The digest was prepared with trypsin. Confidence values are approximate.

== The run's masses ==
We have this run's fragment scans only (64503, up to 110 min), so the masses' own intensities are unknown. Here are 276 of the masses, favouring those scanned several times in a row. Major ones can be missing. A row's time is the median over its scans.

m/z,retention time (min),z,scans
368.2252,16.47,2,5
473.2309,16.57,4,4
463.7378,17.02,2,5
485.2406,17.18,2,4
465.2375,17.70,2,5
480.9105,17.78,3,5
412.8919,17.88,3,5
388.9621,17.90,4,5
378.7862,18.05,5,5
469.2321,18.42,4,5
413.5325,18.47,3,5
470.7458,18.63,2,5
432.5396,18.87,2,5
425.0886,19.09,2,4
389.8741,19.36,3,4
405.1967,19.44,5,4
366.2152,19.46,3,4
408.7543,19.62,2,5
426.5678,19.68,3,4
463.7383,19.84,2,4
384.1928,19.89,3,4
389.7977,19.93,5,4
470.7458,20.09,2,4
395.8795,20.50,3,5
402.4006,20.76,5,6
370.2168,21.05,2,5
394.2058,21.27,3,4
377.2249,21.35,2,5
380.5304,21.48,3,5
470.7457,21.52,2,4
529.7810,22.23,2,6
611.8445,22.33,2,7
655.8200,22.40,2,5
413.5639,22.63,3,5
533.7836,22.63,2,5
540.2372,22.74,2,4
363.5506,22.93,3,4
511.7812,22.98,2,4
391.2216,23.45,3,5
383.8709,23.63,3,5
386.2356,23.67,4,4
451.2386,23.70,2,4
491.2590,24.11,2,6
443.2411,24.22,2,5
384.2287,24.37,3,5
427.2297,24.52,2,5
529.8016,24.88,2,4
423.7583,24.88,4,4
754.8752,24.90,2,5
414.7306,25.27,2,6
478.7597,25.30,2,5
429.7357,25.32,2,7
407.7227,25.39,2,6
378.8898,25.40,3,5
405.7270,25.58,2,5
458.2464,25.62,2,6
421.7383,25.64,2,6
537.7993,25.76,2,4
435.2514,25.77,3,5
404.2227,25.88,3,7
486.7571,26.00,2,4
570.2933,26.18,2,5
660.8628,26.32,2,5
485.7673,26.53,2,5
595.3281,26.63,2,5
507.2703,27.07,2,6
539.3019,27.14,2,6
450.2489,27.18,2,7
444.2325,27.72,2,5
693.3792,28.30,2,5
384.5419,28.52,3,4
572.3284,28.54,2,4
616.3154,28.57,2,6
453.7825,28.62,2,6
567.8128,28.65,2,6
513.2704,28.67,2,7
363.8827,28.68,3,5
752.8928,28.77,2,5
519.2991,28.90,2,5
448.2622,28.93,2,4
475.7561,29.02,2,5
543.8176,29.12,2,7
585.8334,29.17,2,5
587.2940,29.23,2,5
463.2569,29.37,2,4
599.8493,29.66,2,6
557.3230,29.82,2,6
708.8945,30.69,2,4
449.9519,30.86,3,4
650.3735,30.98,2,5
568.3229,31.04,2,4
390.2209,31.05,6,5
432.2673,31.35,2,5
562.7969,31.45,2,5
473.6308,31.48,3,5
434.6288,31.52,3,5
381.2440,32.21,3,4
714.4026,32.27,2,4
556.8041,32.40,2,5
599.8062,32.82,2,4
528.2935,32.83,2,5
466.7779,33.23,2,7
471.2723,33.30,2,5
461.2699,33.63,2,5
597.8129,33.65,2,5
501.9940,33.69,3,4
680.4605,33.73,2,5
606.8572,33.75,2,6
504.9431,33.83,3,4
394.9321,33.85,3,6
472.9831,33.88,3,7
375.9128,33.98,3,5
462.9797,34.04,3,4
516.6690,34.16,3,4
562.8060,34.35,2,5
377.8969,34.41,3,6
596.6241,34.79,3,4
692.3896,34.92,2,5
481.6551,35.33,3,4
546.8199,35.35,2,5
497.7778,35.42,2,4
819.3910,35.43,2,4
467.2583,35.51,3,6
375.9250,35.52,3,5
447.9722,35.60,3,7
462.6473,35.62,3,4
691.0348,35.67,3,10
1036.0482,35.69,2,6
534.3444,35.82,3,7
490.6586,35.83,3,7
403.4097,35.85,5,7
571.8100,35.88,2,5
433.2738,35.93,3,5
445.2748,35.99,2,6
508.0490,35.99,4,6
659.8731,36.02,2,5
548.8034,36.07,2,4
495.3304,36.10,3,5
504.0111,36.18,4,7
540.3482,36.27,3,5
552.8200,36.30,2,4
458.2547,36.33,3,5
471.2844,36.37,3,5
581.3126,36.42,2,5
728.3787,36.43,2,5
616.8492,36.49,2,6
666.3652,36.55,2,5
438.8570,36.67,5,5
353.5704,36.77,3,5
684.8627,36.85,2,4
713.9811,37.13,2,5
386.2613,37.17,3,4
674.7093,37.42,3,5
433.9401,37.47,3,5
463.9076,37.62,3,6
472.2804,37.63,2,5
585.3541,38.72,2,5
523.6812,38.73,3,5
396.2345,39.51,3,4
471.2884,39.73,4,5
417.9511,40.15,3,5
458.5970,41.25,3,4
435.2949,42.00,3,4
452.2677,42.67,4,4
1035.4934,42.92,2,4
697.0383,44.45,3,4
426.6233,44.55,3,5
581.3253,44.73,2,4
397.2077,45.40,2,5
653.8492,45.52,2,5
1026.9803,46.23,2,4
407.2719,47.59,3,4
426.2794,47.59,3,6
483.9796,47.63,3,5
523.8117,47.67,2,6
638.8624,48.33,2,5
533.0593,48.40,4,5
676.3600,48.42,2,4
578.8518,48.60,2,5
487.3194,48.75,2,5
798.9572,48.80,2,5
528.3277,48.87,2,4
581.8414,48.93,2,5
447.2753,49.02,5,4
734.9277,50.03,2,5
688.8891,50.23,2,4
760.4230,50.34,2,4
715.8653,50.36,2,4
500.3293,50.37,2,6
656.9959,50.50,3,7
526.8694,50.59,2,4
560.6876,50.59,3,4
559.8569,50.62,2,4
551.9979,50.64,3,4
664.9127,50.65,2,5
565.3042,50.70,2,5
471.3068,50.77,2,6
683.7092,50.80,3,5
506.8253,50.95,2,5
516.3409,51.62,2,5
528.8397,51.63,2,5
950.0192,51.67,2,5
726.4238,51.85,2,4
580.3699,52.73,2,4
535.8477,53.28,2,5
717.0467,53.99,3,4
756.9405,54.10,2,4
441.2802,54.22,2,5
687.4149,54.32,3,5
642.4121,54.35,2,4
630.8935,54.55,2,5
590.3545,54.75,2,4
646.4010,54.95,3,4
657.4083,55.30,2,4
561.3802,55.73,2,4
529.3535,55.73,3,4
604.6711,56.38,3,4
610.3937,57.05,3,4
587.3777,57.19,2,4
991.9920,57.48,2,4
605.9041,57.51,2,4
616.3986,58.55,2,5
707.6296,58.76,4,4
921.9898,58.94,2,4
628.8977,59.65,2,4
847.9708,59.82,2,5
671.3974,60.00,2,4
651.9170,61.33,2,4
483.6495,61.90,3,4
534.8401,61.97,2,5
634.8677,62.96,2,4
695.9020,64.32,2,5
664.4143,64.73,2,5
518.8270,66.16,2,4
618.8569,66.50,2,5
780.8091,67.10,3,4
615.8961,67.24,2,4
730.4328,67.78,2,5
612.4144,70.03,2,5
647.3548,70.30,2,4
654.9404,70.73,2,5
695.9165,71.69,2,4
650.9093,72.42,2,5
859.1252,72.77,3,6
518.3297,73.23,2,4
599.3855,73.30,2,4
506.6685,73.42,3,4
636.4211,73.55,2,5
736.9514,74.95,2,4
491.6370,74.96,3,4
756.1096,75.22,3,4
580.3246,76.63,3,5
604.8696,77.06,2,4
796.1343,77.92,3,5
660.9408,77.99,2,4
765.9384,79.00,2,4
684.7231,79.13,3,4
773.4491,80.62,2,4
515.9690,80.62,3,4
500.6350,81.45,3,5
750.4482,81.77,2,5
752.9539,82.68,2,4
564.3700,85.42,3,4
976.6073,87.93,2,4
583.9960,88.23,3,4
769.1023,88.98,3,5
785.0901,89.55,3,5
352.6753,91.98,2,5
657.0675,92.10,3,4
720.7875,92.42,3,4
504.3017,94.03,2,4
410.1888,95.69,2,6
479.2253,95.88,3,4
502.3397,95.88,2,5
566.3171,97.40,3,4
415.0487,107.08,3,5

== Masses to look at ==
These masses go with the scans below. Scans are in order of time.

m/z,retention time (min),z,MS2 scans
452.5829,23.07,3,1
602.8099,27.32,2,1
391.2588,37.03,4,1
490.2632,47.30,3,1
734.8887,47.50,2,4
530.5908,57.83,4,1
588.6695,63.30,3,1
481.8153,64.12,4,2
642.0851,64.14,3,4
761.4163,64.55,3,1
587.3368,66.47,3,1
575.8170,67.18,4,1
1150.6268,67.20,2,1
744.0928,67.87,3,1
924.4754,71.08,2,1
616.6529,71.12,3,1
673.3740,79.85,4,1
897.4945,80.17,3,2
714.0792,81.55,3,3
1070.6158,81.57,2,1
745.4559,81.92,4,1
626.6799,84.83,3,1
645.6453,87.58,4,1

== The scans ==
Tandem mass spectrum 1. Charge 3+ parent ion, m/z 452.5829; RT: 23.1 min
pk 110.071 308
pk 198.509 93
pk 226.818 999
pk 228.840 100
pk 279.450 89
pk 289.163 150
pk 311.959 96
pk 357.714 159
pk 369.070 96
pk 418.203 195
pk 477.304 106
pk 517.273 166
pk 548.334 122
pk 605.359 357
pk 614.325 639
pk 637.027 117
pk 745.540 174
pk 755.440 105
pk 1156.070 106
Best candidate: (+304.21)-TAAGHPVEGGR
Assignment confidence: secure
Peak identities: 289.163: y_3, 418.203: y_4, 517.273: y_5, 614.325: y_6, 477.304: b_2, 548.334: b_3, 605.359: b_4, 110.071: immonium H

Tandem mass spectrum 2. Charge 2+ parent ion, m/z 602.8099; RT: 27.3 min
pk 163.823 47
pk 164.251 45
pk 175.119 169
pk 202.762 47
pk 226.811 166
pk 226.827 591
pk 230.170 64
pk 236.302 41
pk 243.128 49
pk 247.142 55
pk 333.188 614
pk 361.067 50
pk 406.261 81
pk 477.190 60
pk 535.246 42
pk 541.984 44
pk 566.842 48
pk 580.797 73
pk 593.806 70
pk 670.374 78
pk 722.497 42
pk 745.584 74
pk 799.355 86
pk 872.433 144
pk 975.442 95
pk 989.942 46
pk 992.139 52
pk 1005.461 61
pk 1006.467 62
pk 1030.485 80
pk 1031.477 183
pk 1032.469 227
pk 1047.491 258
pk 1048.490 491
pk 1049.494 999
Best candidate: (+304.21)-TYTSDSAR
Assignment confidence: probable
Peak identities: 175.119: y_1, 333.188: y_3, 535.246: y_5, 799.355: y_7, 406.261: b_1, 670.374: b_3, 872.433: b_5, 593.806: precursor-18^2+

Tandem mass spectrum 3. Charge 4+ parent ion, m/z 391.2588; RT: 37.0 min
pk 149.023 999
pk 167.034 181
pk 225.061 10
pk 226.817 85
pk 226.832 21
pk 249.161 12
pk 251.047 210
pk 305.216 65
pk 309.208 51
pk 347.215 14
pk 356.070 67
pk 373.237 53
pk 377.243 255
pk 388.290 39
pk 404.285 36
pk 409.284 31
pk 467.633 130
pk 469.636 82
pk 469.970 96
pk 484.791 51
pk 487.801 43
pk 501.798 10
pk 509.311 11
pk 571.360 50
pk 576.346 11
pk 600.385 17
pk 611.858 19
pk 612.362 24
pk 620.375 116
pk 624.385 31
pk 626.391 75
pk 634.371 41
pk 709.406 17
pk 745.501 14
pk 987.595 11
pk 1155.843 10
Best candidate: (+304.21)-VGRQPLRK(+304.21)
Assignment confidence: uncertain
Peak identities: 409.284: y_4^2+, 404.285: b_1, 309.208: b_3^2+, 373.237: b_4^2+, 571.360: y_7-17^2+, 600.385: b_3-17, 305.216: tag ion

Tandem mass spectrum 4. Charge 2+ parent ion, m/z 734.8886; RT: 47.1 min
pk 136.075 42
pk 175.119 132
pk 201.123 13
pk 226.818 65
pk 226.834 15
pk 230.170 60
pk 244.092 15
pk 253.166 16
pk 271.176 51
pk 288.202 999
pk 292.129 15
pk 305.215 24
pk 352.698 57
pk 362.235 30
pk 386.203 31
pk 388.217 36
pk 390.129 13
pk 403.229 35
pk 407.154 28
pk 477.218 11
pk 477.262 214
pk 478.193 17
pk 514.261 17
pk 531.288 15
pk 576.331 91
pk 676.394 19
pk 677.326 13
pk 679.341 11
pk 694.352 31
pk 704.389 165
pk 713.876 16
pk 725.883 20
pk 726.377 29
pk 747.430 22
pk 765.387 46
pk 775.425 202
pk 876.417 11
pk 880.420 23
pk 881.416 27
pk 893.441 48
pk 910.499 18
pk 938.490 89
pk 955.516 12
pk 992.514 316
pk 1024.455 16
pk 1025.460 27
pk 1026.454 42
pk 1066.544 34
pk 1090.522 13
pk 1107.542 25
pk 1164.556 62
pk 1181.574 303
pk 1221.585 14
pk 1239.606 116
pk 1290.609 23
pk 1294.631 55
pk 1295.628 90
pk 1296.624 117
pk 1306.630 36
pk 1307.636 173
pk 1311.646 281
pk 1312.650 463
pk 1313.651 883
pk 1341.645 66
Best candidate: (+304.21)-GDVQAYQDIR
Assignment confidence: secure
Peak identities: 175.119: y_1, 288.202: y_2, 403.229: y_3, 531.288: y_4, 694.352: y_5, 765.387: y_6, 893.441: y_7, 992.514: y_8, 1107.542: y_9, 362.235: b_1, 477.262: b_2, 576.331: b_3, 704.389: b_4, 775.425: b_5, 938.490: b_6, 1066.544: b_7, 1181.574: b_8, 271.176: y_2-17, 386.203: y_3-17, 514.261: y_4-17, 677.326: y_5-17, 876.417: y_7-17, 1090.522: y_9-17, 1164.556: b_8-17, 676.394: a_4, 747.430: a_5, 910.499: a_6, 725.883: precursor-18^2+, 726.377: precursor-17^2+, 244.092: int QD, 292.129: int YQ, 407.154: int YQD, 478.193: int AYQD, 136.075: immonium Y, 305.215: tag ion

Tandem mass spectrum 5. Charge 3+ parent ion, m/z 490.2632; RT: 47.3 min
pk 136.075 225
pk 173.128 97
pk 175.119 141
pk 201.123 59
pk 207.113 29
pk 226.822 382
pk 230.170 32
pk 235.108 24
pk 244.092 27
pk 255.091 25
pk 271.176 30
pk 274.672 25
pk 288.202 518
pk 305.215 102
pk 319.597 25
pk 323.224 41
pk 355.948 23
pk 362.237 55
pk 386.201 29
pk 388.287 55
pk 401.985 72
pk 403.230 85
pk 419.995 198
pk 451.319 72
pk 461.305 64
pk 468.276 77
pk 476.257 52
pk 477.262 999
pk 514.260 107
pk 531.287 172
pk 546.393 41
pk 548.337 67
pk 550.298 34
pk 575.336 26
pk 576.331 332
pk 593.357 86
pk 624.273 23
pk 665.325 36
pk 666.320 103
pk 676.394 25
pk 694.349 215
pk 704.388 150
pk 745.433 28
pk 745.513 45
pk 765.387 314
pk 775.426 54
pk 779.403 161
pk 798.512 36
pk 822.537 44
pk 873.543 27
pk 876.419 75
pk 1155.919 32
Same neutral mass as scan 4, at another charge and at about the same time. Recurring here: scan 4's b_4, b_5, y_1, y_2, y_3, y_4, y_5 and y_6.
Best candidate: (+304.21)-GDVQAYQDIR
Assignment confidence: secure
Peak identities: 175.119: y_1, 288.202: y_2, 403.230: y_3, 531.287: y_4, 694.349: y_5, 765.387: y_6, 362.237: b_1, 477.262: b_2, 576.331: b_3, 704.388: b_4, 775.426: b_5, 271.176: y_2-17, 386.201: y_3-17, 514.260: y_4-17, 876.419: y_7-17, 548.337: a_3, 676.394: a_4, 207.113: int AY-28, 235.108: int AY, 244.092: int QD, 136.075: immonium Y, 305.215: tag ion

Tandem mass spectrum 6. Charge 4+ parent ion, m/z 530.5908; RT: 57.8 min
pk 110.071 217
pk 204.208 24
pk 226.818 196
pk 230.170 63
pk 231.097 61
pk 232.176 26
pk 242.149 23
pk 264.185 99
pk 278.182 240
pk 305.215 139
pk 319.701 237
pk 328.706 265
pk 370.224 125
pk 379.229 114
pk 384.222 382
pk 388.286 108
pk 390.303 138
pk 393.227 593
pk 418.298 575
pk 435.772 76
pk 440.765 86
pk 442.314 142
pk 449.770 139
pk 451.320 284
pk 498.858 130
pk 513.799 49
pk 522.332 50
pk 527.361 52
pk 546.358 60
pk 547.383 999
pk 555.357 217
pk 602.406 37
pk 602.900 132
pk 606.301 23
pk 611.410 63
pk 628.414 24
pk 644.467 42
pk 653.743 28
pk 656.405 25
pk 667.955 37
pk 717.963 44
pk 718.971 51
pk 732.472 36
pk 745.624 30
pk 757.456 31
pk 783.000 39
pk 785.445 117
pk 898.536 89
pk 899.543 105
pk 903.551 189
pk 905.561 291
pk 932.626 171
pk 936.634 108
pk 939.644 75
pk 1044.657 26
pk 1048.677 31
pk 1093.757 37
Best candidate: (+304.21)-LHTELQPLK(+304.21)K(+304.21)
Assignment confidence: secure
Peak identities: 451.320: y_1, 442.314: y_2^2+, 498.858: y_3^2+, 1093.757: y_4, 547.383: y_4^2+, 611.410: y_5^2+, 667.955: y_6^2+, 732.472: y_7^2+, 783.000: y_8^2+, 522.332: y_8^3+, 418.298: b_1, 555.357: b_2, 278.182: b_2^2+, 656.405: b_3, 328.706: b_3^2+, 785.445: b_4, 393.227: b_4^2+, 898.536: b_5, 449.770: b_5^2+, 513.799: b_6^2+, 602.900: y_5-17^2+, 319.701: b_3-18^2+, 384.222: b_4-18^2+, 440.765: b_5-18^2+, 390.303: a_1, 527.361: a_2, 628.414: a_3, 757.456: a_4, 231.097: int TE, 242.149: int LQ, 110.071: immonium H, 305.215: tag ion

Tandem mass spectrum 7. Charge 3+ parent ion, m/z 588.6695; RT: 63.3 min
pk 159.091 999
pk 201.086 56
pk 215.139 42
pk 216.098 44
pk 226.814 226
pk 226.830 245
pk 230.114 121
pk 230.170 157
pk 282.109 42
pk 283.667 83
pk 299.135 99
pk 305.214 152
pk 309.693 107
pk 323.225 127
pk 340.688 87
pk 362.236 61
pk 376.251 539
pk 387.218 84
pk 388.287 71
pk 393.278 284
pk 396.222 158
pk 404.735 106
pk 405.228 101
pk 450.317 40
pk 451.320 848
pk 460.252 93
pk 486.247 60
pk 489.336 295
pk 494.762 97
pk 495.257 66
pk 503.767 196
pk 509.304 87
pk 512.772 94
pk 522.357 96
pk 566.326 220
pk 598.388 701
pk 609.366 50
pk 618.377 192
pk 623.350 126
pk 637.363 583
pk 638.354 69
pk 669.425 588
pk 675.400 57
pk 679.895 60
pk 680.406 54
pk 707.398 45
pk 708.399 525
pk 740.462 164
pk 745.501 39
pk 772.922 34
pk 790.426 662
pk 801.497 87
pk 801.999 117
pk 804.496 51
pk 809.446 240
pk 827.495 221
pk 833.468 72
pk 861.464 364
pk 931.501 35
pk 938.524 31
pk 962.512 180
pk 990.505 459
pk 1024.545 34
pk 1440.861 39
Best candidate: (+304.21)-AW(+3.99)AATQSAAFK(+304.21)
Assignment confidence: probable
Peak identities: 451.320: y_1, 598.388: y_2, 669.425: y_3, 740.462: y_4, 827.495: y_5, 376.251: b_1, 566.326: b_2, 637.363: b_3, 708.399: b_4, 809.446: b_5, 1024.545: b_7, 938.524: y_6-17, 609.366: a_3, 680.406: a_4, 216.098: int QS, 230.114: int TQ, 159.091: immonium W, 305.214: tag ion

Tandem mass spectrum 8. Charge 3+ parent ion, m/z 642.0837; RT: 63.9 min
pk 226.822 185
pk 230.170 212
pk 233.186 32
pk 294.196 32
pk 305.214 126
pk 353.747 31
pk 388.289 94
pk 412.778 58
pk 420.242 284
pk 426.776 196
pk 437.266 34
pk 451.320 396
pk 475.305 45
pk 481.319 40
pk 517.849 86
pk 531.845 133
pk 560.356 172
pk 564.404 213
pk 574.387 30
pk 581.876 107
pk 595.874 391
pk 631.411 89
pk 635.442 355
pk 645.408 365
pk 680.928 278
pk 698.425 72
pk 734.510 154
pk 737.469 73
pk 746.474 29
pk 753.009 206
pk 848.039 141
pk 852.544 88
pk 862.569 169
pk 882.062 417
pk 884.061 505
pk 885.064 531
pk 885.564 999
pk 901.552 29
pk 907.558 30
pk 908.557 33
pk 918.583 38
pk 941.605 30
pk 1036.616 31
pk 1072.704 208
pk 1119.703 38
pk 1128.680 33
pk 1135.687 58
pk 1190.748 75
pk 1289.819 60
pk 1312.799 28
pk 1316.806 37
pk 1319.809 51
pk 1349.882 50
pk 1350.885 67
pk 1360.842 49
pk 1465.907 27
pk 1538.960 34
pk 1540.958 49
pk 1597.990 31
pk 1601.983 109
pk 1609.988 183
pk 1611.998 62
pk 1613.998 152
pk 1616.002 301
Best candidate: (+304.21)-DK(+304.21)PLGAVALK(+304.21)
Assignment confidence: secure
Peak identities: 451.320: y_1, 564.404: y_2, 635.442: y_3, 734.510: y_4, 862.569: y_6, 1072.704: y_8, 753.009: y_9^2+, 420.242: b_1, 852.544: b_2, 426.776: b_2^2+, 475.305: b_3^2+, 531.845: b_4^2+, 1119.703: b_5, 560.356: b_5^2+, 1190.748: b_6, 595.874: b_6^2+, 1289.819: b_7, 645.408: b_7^2+, 1360.842: b_8, 680.928: b_8^2+, 737.469: b_9^2+, 305.214: tag ion

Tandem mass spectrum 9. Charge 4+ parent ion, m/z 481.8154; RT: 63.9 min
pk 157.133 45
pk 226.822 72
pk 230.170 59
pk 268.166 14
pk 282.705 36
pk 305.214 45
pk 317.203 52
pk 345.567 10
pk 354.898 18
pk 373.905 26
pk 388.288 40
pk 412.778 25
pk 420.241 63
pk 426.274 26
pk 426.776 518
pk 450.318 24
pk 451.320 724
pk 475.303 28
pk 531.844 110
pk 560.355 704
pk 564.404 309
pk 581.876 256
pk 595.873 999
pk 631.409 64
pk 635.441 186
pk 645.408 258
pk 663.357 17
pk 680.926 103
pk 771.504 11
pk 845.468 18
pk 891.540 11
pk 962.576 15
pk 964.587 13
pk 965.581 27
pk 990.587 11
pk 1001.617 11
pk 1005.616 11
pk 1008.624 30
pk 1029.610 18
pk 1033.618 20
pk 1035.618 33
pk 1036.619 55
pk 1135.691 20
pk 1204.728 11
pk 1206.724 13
The same neutral mass as scan 8, in a different charge state and at about the same time. Shared peaks include scan 8's b_4^2+, b_5^2+, b_6^2+, b_7^2+, b_8^2+, y_1, y_2 and y_3.
Best candidate: (+304.21)-DK(+304.21)PLGAVALK(+304.21)
Assignment confidence: secure
Peak identities: 451.320: y_1, 564.404: y_2, 282.705: y_2^2+, 635.441: y_3, 420.241: b_1, 426.776: b_2^2+, 475.303: b_3^2+, 531.844: b_4^2+, 560.355: b_5^2+, 595.873: b_6^2+, 645.408: b_7^2+, 680.926: b_8^2+, 268.166: int PLG, 305.214: tag ion

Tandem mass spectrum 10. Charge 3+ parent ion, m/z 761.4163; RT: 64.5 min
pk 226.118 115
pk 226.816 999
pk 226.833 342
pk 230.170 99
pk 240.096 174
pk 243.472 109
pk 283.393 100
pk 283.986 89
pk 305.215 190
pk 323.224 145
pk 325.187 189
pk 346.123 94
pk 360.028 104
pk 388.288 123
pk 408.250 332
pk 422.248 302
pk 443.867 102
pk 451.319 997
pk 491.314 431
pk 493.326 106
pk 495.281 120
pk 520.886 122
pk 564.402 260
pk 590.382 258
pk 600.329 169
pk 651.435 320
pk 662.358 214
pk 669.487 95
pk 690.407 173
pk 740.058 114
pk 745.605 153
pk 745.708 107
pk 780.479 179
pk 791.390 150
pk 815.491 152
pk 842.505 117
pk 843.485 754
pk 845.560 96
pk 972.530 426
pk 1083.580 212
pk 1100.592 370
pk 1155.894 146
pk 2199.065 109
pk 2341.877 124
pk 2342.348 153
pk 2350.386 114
Best candidate: (+304.21)-SVVD(-18.01)GVEQVSSEESIK(+304.21)
Assignment confidence: probable
Peak identities: 451.319: y_1, 564.402: y_2, 651.435: y_3, 780.479: y_4, 1083.580: y_7, 491.314: b_2, 590.382: b_3, 843.485: b_6, 972.530: b_7, 1100.592: b_8, 815.491: a_6, 346.123: int SEE, 305.215: tag ion

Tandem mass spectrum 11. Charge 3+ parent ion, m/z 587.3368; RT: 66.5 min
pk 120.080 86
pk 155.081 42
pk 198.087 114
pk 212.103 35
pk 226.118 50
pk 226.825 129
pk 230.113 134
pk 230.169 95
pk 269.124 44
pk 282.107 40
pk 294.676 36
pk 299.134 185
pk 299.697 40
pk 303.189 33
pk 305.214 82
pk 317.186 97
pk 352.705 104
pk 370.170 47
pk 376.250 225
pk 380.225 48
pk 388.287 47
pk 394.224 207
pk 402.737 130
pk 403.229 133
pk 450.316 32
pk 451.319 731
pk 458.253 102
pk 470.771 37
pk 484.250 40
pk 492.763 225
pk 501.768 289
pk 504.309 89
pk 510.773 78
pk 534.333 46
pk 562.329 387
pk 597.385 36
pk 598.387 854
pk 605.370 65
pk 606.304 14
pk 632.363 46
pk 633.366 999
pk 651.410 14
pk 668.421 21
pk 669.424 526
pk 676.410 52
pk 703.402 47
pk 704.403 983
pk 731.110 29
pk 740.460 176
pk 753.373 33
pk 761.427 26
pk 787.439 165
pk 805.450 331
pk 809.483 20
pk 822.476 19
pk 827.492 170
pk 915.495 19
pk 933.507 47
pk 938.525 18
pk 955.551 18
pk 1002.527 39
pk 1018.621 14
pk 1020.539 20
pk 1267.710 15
Compared with scan 7, the neutral mass is about 4.00 Da lighter. Recurring here: scan 7's b_1, y_1, y_2, y_3, y_4 and y_5. Moved by the same mass: that scan's b_2 to 562.329, b_3 to 633.366, b_4 to 704.403, b_5 to 805.450, b_7 to 1020.539.
Best candidate: (+304.21)-AWAATQSAAFK(+304.21)
Assignment confidence: secure
Peak identities: 451.319: y_1, 598.387: y_2, 299.697: y_2^2+, 669.424: y_3, 740.460: y_4, 827.492: y_5, 955.551: y_6, 376.250: b_1, 562.329: b_2, 633.366: b_3, 704.403: b_4, 805.450: b_5, 933.507: b_6, 1020.539: b_7, 651.410: y_3-18, 809.483: y_5-18, 938.525: y_6-17, 787.439: b_5-18, 915.495: b_6-18, 1002.527: b_7-18, 534.333: a_2, 605.370: a_3, 676.410: a_4, 212.103: int TQ-18, 230.113: int TQ, 120.080: immonium F, 305.214: tag ion

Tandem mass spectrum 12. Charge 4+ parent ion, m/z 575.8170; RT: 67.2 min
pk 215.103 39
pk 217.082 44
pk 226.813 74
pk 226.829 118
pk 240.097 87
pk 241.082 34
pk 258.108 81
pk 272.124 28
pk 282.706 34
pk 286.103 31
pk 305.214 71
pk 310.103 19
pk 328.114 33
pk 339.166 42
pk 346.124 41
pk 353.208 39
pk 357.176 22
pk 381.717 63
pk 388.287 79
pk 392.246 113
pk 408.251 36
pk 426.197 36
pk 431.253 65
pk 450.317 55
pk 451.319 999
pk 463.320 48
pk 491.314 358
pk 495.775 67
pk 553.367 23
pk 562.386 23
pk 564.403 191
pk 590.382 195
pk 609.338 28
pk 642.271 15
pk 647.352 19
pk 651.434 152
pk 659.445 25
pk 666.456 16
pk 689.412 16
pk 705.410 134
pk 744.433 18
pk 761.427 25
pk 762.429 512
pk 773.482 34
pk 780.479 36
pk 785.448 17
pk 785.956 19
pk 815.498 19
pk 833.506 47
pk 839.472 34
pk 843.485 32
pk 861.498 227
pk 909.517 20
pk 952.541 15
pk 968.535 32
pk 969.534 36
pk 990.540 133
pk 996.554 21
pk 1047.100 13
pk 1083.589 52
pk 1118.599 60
Against scan 10, this peptide measures about 18.01 Da heavier. Shared peaks include scan 10's b_2, b_3, y_1, y_2, y_3, y_4 and y_7. Shifted by that mass: that scan's b_6 to 861.498, b_7 to 990.540, b_8 to 1118.599.
Best candidate: (+304.21)-SVVDGVEQVSSEESIK(+304.21)
Assignment confidence: secure
Peak identities: 451.319: y_1, 564.403: y_2, 282.706: y_2^2+, 651.434: y_3, 780.479: y_4, 909.517: y_5, 996.554: y_6, 1083.589: y_7, 392.246: b_1, 491.314: b_2, 590.382: b_3, 705.410: b_4, 762.429: b_5, 861.498: b_6, 990.540: b_7, 1118.599: b_8, 647.352: y_9-17^2+, 843.485: b_6-18, 463.320: a_2, 562.386: a_3, 833.506: a_6, 215.103: int VD, 217.082: int SE, 240.097: int EQ-18, 258.108: int EQ, 272.124: int VDG, 328.114: int SEE-18, 339.166: int VEQ-18, 346.124: int SEE, 357.176: int VEQ, 305.214: tag ion

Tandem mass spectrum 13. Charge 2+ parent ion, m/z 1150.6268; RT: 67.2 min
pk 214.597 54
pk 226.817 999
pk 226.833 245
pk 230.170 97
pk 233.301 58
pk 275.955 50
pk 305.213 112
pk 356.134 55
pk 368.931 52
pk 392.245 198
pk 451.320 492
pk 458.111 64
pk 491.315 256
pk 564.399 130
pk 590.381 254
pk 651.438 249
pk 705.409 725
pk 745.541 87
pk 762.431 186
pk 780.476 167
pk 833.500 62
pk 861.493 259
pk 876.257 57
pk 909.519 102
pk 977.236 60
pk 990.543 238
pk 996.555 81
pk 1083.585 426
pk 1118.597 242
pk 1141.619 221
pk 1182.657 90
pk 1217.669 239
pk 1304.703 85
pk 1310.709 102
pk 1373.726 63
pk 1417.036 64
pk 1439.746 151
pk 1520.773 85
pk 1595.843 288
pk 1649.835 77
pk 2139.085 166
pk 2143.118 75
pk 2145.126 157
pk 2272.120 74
The same neutral mass as scan 12, in a different charge state and at about the same time. Shared peaks include that scan's b_8, y_1, y_2, y_3, y_4, y_5, y_6 and y_7.
Best candidate: (+304.21)-SVVDGVEQVSSEESIK(+304.21)
Assignment confidence: secure
Peak identities: 451.320: y_1, 564.399: y_2, 651.438: y_3, 780.476: y_4, 909.519: y_5, 996.555: y_6, 1083.585: y_7, 1182.657: y_8, 1310.709: y_9, 1439.746: y_10, 1595.843: y_12, 392.245: b_1, 491.315: b_2, 590.381: b_3, 705.409: b_4, 762.431: b_5, 861.493: b_6, 990.543: b_7, 1118.597: b_8, 1217.669: b_9, 1304.703: b_10, 1520.773: b_12, 1373.726: b_11-18, 833.500: a_6, 1141.619: precursor-18^2+, 305.213: tag ion

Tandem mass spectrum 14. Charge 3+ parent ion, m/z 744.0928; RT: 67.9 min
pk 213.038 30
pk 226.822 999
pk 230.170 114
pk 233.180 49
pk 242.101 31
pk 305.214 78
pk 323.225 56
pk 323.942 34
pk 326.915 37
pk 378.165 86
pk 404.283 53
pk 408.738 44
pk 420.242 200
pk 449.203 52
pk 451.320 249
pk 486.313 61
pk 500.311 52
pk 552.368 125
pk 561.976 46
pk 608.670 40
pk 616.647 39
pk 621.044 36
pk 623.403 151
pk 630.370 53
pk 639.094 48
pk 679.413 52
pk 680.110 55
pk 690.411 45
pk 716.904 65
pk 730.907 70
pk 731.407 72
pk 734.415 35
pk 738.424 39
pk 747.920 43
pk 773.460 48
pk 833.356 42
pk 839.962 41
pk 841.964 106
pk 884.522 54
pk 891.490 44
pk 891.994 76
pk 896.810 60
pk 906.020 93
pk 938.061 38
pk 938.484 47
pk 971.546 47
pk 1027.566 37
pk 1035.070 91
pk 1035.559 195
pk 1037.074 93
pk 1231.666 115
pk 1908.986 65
Best candidate: (+304.21)-N(+0.98)K(+304.21)FPYSNFATK(+304.21)
Assignment confidence: secure
Peak identities: 451.320: y_1, 552.368: y_2, 623.403: y_3, 884.522: y_5, 971.546: y_6, 1231.666: y_8, 906.020: y_10^2+, 420.242: b_1, 500.311: b_3^2+, 630.370: b_5^2+, 730.907: b_7^2+, 839.962: b_9^2+, 738.424: precursor-17^3+, 305.214: tag ion, 731.407: b_7^2+ M+1

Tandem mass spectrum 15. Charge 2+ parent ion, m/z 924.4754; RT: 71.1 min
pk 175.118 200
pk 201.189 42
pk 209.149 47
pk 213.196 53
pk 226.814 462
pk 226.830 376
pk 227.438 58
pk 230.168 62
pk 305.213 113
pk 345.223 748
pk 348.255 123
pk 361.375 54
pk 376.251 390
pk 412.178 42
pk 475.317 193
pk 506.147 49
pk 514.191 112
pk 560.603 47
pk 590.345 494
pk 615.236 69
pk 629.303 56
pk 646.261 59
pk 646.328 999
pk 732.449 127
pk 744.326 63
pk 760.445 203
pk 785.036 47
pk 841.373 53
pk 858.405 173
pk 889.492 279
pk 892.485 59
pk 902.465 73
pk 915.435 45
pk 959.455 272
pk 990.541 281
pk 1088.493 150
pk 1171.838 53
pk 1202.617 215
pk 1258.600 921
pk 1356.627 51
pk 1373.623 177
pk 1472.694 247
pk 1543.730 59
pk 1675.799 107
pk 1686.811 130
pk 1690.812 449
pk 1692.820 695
Best candidate: (+304.21)-AVDGIETPDWDAVR
Assignment confidence: secure
Peak identities: 175.118: y_1, 345.223: y_3, 646.328: y_5, 858.405: y_7, 959.455: y_8, 1088.493: y_9, 1258.600: y_11, 1373.623: y_12, 1472.694: y_13, 376.251: b_1, 475.317: b_2, 590.345: b_3, 760.445: b_5, 889.492: b_6, 990.541: b_7, 1202.617: b_9, 629.303: y_5-17, 744.326: y_6-17, 841.373: y_7-17, 348.255: a_1, 732.449: a_5, 514.191: int PDWD, 305.213: tag ion

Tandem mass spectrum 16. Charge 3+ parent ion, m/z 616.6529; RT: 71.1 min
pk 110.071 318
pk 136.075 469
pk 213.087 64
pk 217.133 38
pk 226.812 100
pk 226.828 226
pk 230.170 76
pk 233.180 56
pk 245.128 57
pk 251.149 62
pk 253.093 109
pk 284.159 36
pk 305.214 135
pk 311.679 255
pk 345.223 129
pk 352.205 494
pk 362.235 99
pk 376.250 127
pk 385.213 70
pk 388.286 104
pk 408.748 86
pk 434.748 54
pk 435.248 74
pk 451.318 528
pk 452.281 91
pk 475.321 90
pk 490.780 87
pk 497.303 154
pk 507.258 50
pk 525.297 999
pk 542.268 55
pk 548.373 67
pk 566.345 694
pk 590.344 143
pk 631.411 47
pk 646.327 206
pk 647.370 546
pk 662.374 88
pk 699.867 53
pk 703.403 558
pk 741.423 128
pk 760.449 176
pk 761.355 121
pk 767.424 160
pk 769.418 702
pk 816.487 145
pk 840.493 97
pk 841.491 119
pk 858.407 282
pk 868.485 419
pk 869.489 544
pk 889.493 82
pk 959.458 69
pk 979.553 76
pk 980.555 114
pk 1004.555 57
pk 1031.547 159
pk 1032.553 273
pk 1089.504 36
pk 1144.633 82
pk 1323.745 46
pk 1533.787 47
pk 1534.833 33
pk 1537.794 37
The same neutral mass as scan 15, in a different charge state and at about the same time. The peaks in common include that scan's b_2, b_3, b_5, b_6, y_3, y_5, y_7 and y_8.
Best candidate: (+304.21)-AVDGIETPDWDAVR
Assignment confidence: secure
Peak identities: 345.223: y_3, 646.327: y_5, 761.355: y_6, 858.407: y_7, 959.458: y_8, 376.250: b_1, 475.321: b_2, 590.344: b_3, 647.370: b_4, 760.449: b_5, 889.493: b_6, 305.214: tag ion
Looks chimeric with: (+304.21)-GYPFVYLHDK(+304.21) [z=3] - 451.318: y_1, 525.297: b_2, 566.345: y_2, 703.403: y_3, 769.418: b_4, 816.487: y_4, 868.485: b_5, 979.553: y_5, 1031.547: b_6, 1144.633: b_7

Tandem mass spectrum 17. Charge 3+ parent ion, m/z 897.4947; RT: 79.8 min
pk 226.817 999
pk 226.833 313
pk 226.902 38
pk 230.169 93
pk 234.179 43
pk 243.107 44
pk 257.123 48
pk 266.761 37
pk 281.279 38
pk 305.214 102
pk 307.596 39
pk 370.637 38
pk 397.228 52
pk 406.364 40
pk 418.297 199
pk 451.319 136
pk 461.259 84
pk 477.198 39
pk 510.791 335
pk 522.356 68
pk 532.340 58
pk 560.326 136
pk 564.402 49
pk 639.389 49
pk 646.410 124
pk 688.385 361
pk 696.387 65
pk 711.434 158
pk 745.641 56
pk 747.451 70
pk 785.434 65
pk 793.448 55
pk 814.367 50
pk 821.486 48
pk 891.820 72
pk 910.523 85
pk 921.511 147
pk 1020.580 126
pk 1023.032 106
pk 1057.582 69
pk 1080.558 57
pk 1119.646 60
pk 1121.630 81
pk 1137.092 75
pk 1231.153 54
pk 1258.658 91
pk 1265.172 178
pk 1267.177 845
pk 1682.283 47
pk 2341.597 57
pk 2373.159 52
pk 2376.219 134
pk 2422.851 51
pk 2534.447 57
Best candidate: (+304.21)-ILDTYFIEGGRPANQPYK(+304.21)
Assignment confidence: secure
Peak identities: 451.319: y_1, 711.434: y_3, 1121.630: y_7, 696.387: y_10^2+, 1023.032: y_15^2+, 1080.558: y_16^2+, 1137.092: y_17^2+, 418.297: b_1, 646.410: b_3, 747.451: b_4, 910.523: b_5, 1057.582: b_6, 785.434: b_11^2+, 821.486: y_4-18, 891.820: precursor-17^3+, 305.214: tag ion

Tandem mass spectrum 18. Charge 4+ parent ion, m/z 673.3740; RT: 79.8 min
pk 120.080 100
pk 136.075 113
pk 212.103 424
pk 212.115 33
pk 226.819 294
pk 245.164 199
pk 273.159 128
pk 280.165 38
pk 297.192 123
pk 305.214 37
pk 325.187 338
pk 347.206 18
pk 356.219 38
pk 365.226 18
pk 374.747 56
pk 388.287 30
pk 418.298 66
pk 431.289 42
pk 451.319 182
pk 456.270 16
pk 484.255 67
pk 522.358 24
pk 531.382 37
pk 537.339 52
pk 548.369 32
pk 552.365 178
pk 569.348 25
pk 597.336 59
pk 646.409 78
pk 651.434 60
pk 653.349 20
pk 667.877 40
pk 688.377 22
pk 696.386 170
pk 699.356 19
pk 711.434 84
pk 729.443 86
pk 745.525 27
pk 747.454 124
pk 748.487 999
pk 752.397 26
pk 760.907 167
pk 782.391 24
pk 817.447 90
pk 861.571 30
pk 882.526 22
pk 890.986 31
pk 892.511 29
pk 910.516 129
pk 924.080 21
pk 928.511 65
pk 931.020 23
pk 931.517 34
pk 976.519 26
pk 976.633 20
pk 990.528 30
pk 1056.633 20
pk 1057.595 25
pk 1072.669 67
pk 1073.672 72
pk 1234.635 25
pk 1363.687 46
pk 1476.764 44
The same neutral mass as scan 17, at another charge and at about the same time. Shared peaks include that scan's b_1, b_3, b_4, b_5, b_6, y_1, y_3 and y_10^2+.
Best candidate: (+304.21)-ILDTYFIEGGRPANQPYK(+304.21)
Assignment confidence: secure
Peak identities: 451.319: y_1, 711.434: y_3, 356.219: y_3^2+, 667.877: y_9^2+, 696.386: y_10^2+, 760.907: y_11^2+, 817.447: y_12^2+, 890.986: y_13^2+, 418.298: b_1, 531.382: b_2, 646.409: b_3, 747.454: b_4, 910.516: b_5, 1057.595: b_6, 990.528: b_15^2+, 752.397: y_11-17^2+, 729.443: b_4-18, 892.511: b_5-18, 882.526: a_5, 120.080: immonium F, 136.075: immonium Y, 305.214: tag ion

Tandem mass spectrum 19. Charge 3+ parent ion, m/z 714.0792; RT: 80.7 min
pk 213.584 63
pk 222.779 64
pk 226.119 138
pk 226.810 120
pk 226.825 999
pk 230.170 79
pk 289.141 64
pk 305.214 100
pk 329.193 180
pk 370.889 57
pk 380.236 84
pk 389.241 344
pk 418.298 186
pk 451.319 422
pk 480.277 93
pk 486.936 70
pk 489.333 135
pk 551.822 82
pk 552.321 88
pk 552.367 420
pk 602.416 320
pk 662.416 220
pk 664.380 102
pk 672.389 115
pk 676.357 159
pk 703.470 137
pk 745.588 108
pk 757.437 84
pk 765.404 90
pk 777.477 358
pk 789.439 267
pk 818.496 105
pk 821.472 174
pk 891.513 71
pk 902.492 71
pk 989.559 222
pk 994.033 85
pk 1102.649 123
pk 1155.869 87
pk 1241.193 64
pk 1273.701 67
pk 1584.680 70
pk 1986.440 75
Best candidate: (+304.21)-LALTDGNLFNPQTK(+304.21)
Assignment confidence: secure
Peak identities: 451.319: y_1, 552.367: y_2, 777.477: y_4, 389.241: y_4^2+, 891.513: y_5, 418.298: b_1, 489.333: b_2, 602.416: b_3, 703.470: b_4, 818.496: b_5, 989.559: b_7, 1102.649: b_8, 662.416: y_3-18, 380.236: y_4-18^2+, 226.119: int PQ, 305.214: tag ion

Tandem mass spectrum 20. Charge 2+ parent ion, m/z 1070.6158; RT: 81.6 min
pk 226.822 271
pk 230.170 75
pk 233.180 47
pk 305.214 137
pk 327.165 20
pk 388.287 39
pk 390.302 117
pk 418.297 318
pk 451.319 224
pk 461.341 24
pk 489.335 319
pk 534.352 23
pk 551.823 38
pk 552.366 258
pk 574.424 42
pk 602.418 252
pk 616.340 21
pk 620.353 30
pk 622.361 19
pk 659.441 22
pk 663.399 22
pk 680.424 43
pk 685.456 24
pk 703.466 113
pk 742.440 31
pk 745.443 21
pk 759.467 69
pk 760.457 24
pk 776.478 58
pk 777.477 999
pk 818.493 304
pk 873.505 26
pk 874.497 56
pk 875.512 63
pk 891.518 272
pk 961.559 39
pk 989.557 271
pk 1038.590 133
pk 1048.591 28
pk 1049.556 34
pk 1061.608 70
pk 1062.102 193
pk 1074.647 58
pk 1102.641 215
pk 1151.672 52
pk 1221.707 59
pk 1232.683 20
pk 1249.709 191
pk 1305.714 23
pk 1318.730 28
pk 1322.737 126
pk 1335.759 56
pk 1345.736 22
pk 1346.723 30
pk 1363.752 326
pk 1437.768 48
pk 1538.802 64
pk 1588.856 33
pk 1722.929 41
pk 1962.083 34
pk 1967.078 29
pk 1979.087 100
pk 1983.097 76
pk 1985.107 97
The same neutral mass as scan 19, in a different charge state. Recurring here: scan 19's b_4, b_5, b_7, b_8, y_1, y_2, y_4 and y_5.
Best candidate: (+304.21)-LALTDGNLFNPQTK(+304.21)
Assignment confidence: secure
Peak identities: 451.319: y_1, 552.366: y_2, 680.424: y_3, 777.477: y_4, 891.518: y_5, 1038.590: y_6, 1151.672: y_7, 1322.737: y_9, 1437.768: y_10, 1538.802: y_11, 1722.929: y_13, 418.297: b_1, 489.335: b_2, 602.418: b_3, 703.466: b_4, 818.493: b_5, 875.512: b_6, 989.557: b_7, 1102.641: b_8, 1249.709: b_9, 1363.752: b_10, 1588.856: b_12, 534.352: y_2-18, 663.399: y_3-17, 759.467: y_4-18, 760.457: y_4-17, 873.505: y_5-18, 874.497: y_5-17, 1305.714: y_9-17, 685.456: b_4-18, 1232.683: b_9-17, 1345.736: b_10-18, 1346.723: b_10-17, 390.302: a_1, 461.341: a_2, 574.424: a_3, 961.559: a_7, 1074.647: a_8, 1221.707: a_9, 1335.759: a_10, 1061.608: precursor-18^2+, 1062.102: precursor-17^2+, 327.165: int PQT, 305.214: tag ion

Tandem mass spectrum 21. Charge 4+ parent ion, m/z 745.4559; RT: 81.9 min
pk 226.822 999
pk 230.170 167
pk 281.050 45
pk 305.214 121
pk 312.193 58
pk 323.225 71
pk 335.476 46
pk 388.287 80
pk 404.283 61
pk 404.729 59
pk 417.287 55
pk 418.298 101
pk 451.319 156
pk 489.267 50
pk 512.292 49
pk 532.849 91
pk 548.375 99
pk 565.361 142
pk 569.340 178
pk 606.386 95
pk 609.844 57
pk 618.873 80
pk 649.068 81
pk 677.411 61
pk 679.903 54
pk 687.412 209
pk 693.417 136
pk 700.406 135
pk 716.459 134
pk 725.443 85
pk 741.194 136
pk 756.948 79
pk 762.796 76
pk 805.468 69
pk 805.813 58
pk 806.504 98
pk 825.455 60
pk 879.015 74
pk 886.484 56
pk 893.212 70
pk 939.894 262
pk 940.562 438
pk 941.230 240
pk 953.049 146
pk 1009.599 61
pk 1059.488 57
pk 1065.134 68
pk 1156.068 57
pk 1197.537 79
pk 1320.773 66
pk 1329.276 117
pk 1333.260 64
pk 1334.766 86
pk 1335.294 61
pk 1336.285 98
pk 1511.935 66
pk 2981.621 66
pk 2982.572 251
Best candidate: (+304.21)-IK(+304.21)DGDVYIK(+304.21)DILQNK(+304.21)
Assignment confidence: secure
Peak identities: 451.319: y_1, 565.361: y_2, 693.417: y_3, 806.504: y_4, 418.298: b_1, 569.340: b_5^2+, 618.873: b_6^2+, 700.406: b_7^2+, 756.948: b_8^2+, 649.068: b_9^3+, 687.412: b_10^3+, 762.796: b_12^3+, 725.443: y_7-17^2+, 417.287: b_2-17^2+, 741.194: precursor-17^4+, 305.214: tag ion

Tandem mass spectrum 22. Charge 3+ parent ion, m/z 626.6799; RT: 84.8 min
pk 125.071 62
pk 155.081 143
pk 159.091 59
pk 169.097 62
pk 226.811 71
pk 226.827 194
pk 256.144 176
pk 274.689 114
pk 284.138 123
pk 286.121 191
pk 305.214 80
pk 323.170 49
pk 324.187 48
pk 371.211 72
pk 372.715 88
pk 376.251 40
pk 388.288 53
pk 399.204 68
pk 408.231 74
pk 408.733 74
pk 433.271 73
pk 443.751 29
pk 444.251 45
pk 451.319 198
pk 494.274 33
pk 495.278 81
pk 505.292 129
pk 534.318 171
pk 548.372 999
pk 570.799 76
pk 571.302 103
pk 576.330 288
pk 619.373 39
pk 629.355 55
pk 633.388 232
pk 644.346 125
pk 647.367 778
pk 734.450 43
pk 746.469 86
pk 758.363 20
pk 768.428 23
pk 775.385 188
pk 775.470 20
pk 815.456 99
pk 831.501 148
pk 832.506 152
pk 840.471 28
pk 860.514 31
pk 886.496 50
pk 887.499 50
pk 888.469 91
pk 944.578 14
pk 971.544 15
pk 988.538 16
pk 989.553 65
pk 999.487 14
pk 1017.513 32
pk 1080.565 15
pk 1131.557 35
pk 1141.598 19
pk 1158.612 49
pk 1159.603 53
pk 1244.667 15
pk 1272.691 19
Best candidate: (+304.21)-QTVLNELMNNVAAR as its M+1 isotope
Assignment confidence: secure
Peak identities: 644.346: y_6, 775.385: y_7, 888.469: y_8, 1017.513: y_9, 1131.557: y_10, 433.271: b_1, 534.318: b_2, 633.388: b_3, 746.469: b_4, 860.514: b_5, 989.553: b_6, 758.363: y_7-17, 971.544: b_6-18, 305.214: tag ion

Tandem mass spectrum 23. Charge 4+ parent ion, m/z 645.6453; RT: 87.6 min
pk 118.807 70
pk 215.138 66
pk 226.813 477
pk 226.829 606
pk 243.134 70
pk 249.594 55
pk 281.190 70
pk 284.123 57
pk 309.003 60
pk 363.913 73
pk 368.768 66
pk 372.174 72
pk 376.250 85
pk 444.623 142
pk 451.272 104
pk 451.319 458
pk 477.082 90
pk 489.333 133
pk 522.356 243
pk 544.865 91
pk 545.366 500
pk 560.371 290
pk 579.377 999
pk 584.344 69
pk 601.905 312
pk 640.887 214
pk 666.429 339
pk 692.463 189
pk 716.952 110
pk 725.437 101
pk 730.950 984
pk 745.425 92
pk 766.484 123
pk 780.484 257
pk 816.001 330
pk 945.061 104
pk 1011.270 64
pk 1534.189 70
Best candidate: (+304.21)-ALAPK(+304.21)LEEVAQELGAK(+304.21)
Assignment confidence: secure
Peak identities: 451.319: y_1, 522.356: y_2, 579.377: y_3, 692.463: y_4, 376.250: b_1, 489.333: b_2, 560.371: b_3, 545.366: b_5^2+, 601.905: b_6^2+, 666.429: b_7^2+, 730.950: b_8^2+, 780.484: b_9^2+, 816.001: b_10^2+, 215.138: int LE-28, 243.134: int LE, 372.174: int LEE

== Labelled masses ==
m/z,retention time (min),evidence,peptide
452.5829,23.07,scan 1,(+304.21)-TAAGHPVEGGR
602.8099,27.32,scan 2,(+304.21)-TYTSDSAR
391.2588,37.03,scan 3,(+304.21)-VGRQPLRK(+304.21) (uncertain)
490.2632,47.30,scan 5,(+304.21)-GDVQAYQDIR
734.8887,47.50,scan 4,(+304.21)-GDVQAYQDIR
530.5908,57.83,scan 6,(+304.21)-LHTELQPLK(+304.21)K(+304.21)
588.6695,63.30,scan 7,(+304.21)-AW(+3.99)AATQSAAFK(+304.21)
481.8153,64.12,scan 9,(+304.21)-DK(+304.21)PLGAVALK(+304.21)
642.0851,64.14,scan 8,(+304.21)-DK(+304.21)PLGAVALK(+304.21)
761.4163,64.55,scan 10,(+304.21)-SVVD(-18.01)GVEQVSSEESIK(+304.21)
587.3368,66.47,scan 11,(+304.21)-AWAATQSAAFK(+304.21)
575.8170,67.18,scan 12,(+304.21)-SVVDGVEQVSSEESIK(+304.21)
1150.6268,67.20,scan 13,(+304.21)-SVVDGVEQVSSEESIK(+304.21)
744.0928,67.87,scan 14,(+304.21)-N(+0.98)K(+304.21)FPYSNFATK(+304.21)
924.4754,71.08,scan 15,(+304.21)-AVDGIETPDWDAVR
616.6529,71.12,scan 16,(+304.21)-AVDGIETPDWDAVR
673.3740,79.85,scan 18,(+304.21)-ILDTYFIEGGRPANQPYK(+304.21)
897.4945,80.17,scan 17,(+304.21)-ILDTYFIEGGRPANQPYK(+304.21)
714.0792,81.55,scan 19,(+304.21)-LALTDGNLFNPQTK(+304.21)
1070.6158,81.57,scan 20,(+304.21)-LALTDGNLFNPQTK(+304.21)
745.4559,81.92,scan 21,(+304.21)-IK(+304.21)DGDVYIK(+304.21)DILQNK(+304.21)
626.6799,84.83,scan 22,(+304.21)-QTVLNELMNNVAAR as its M+1 isotope
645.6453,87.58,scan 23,(+304.21)-ALAPK(+304.21)LEEVAQELGAK(+304.21)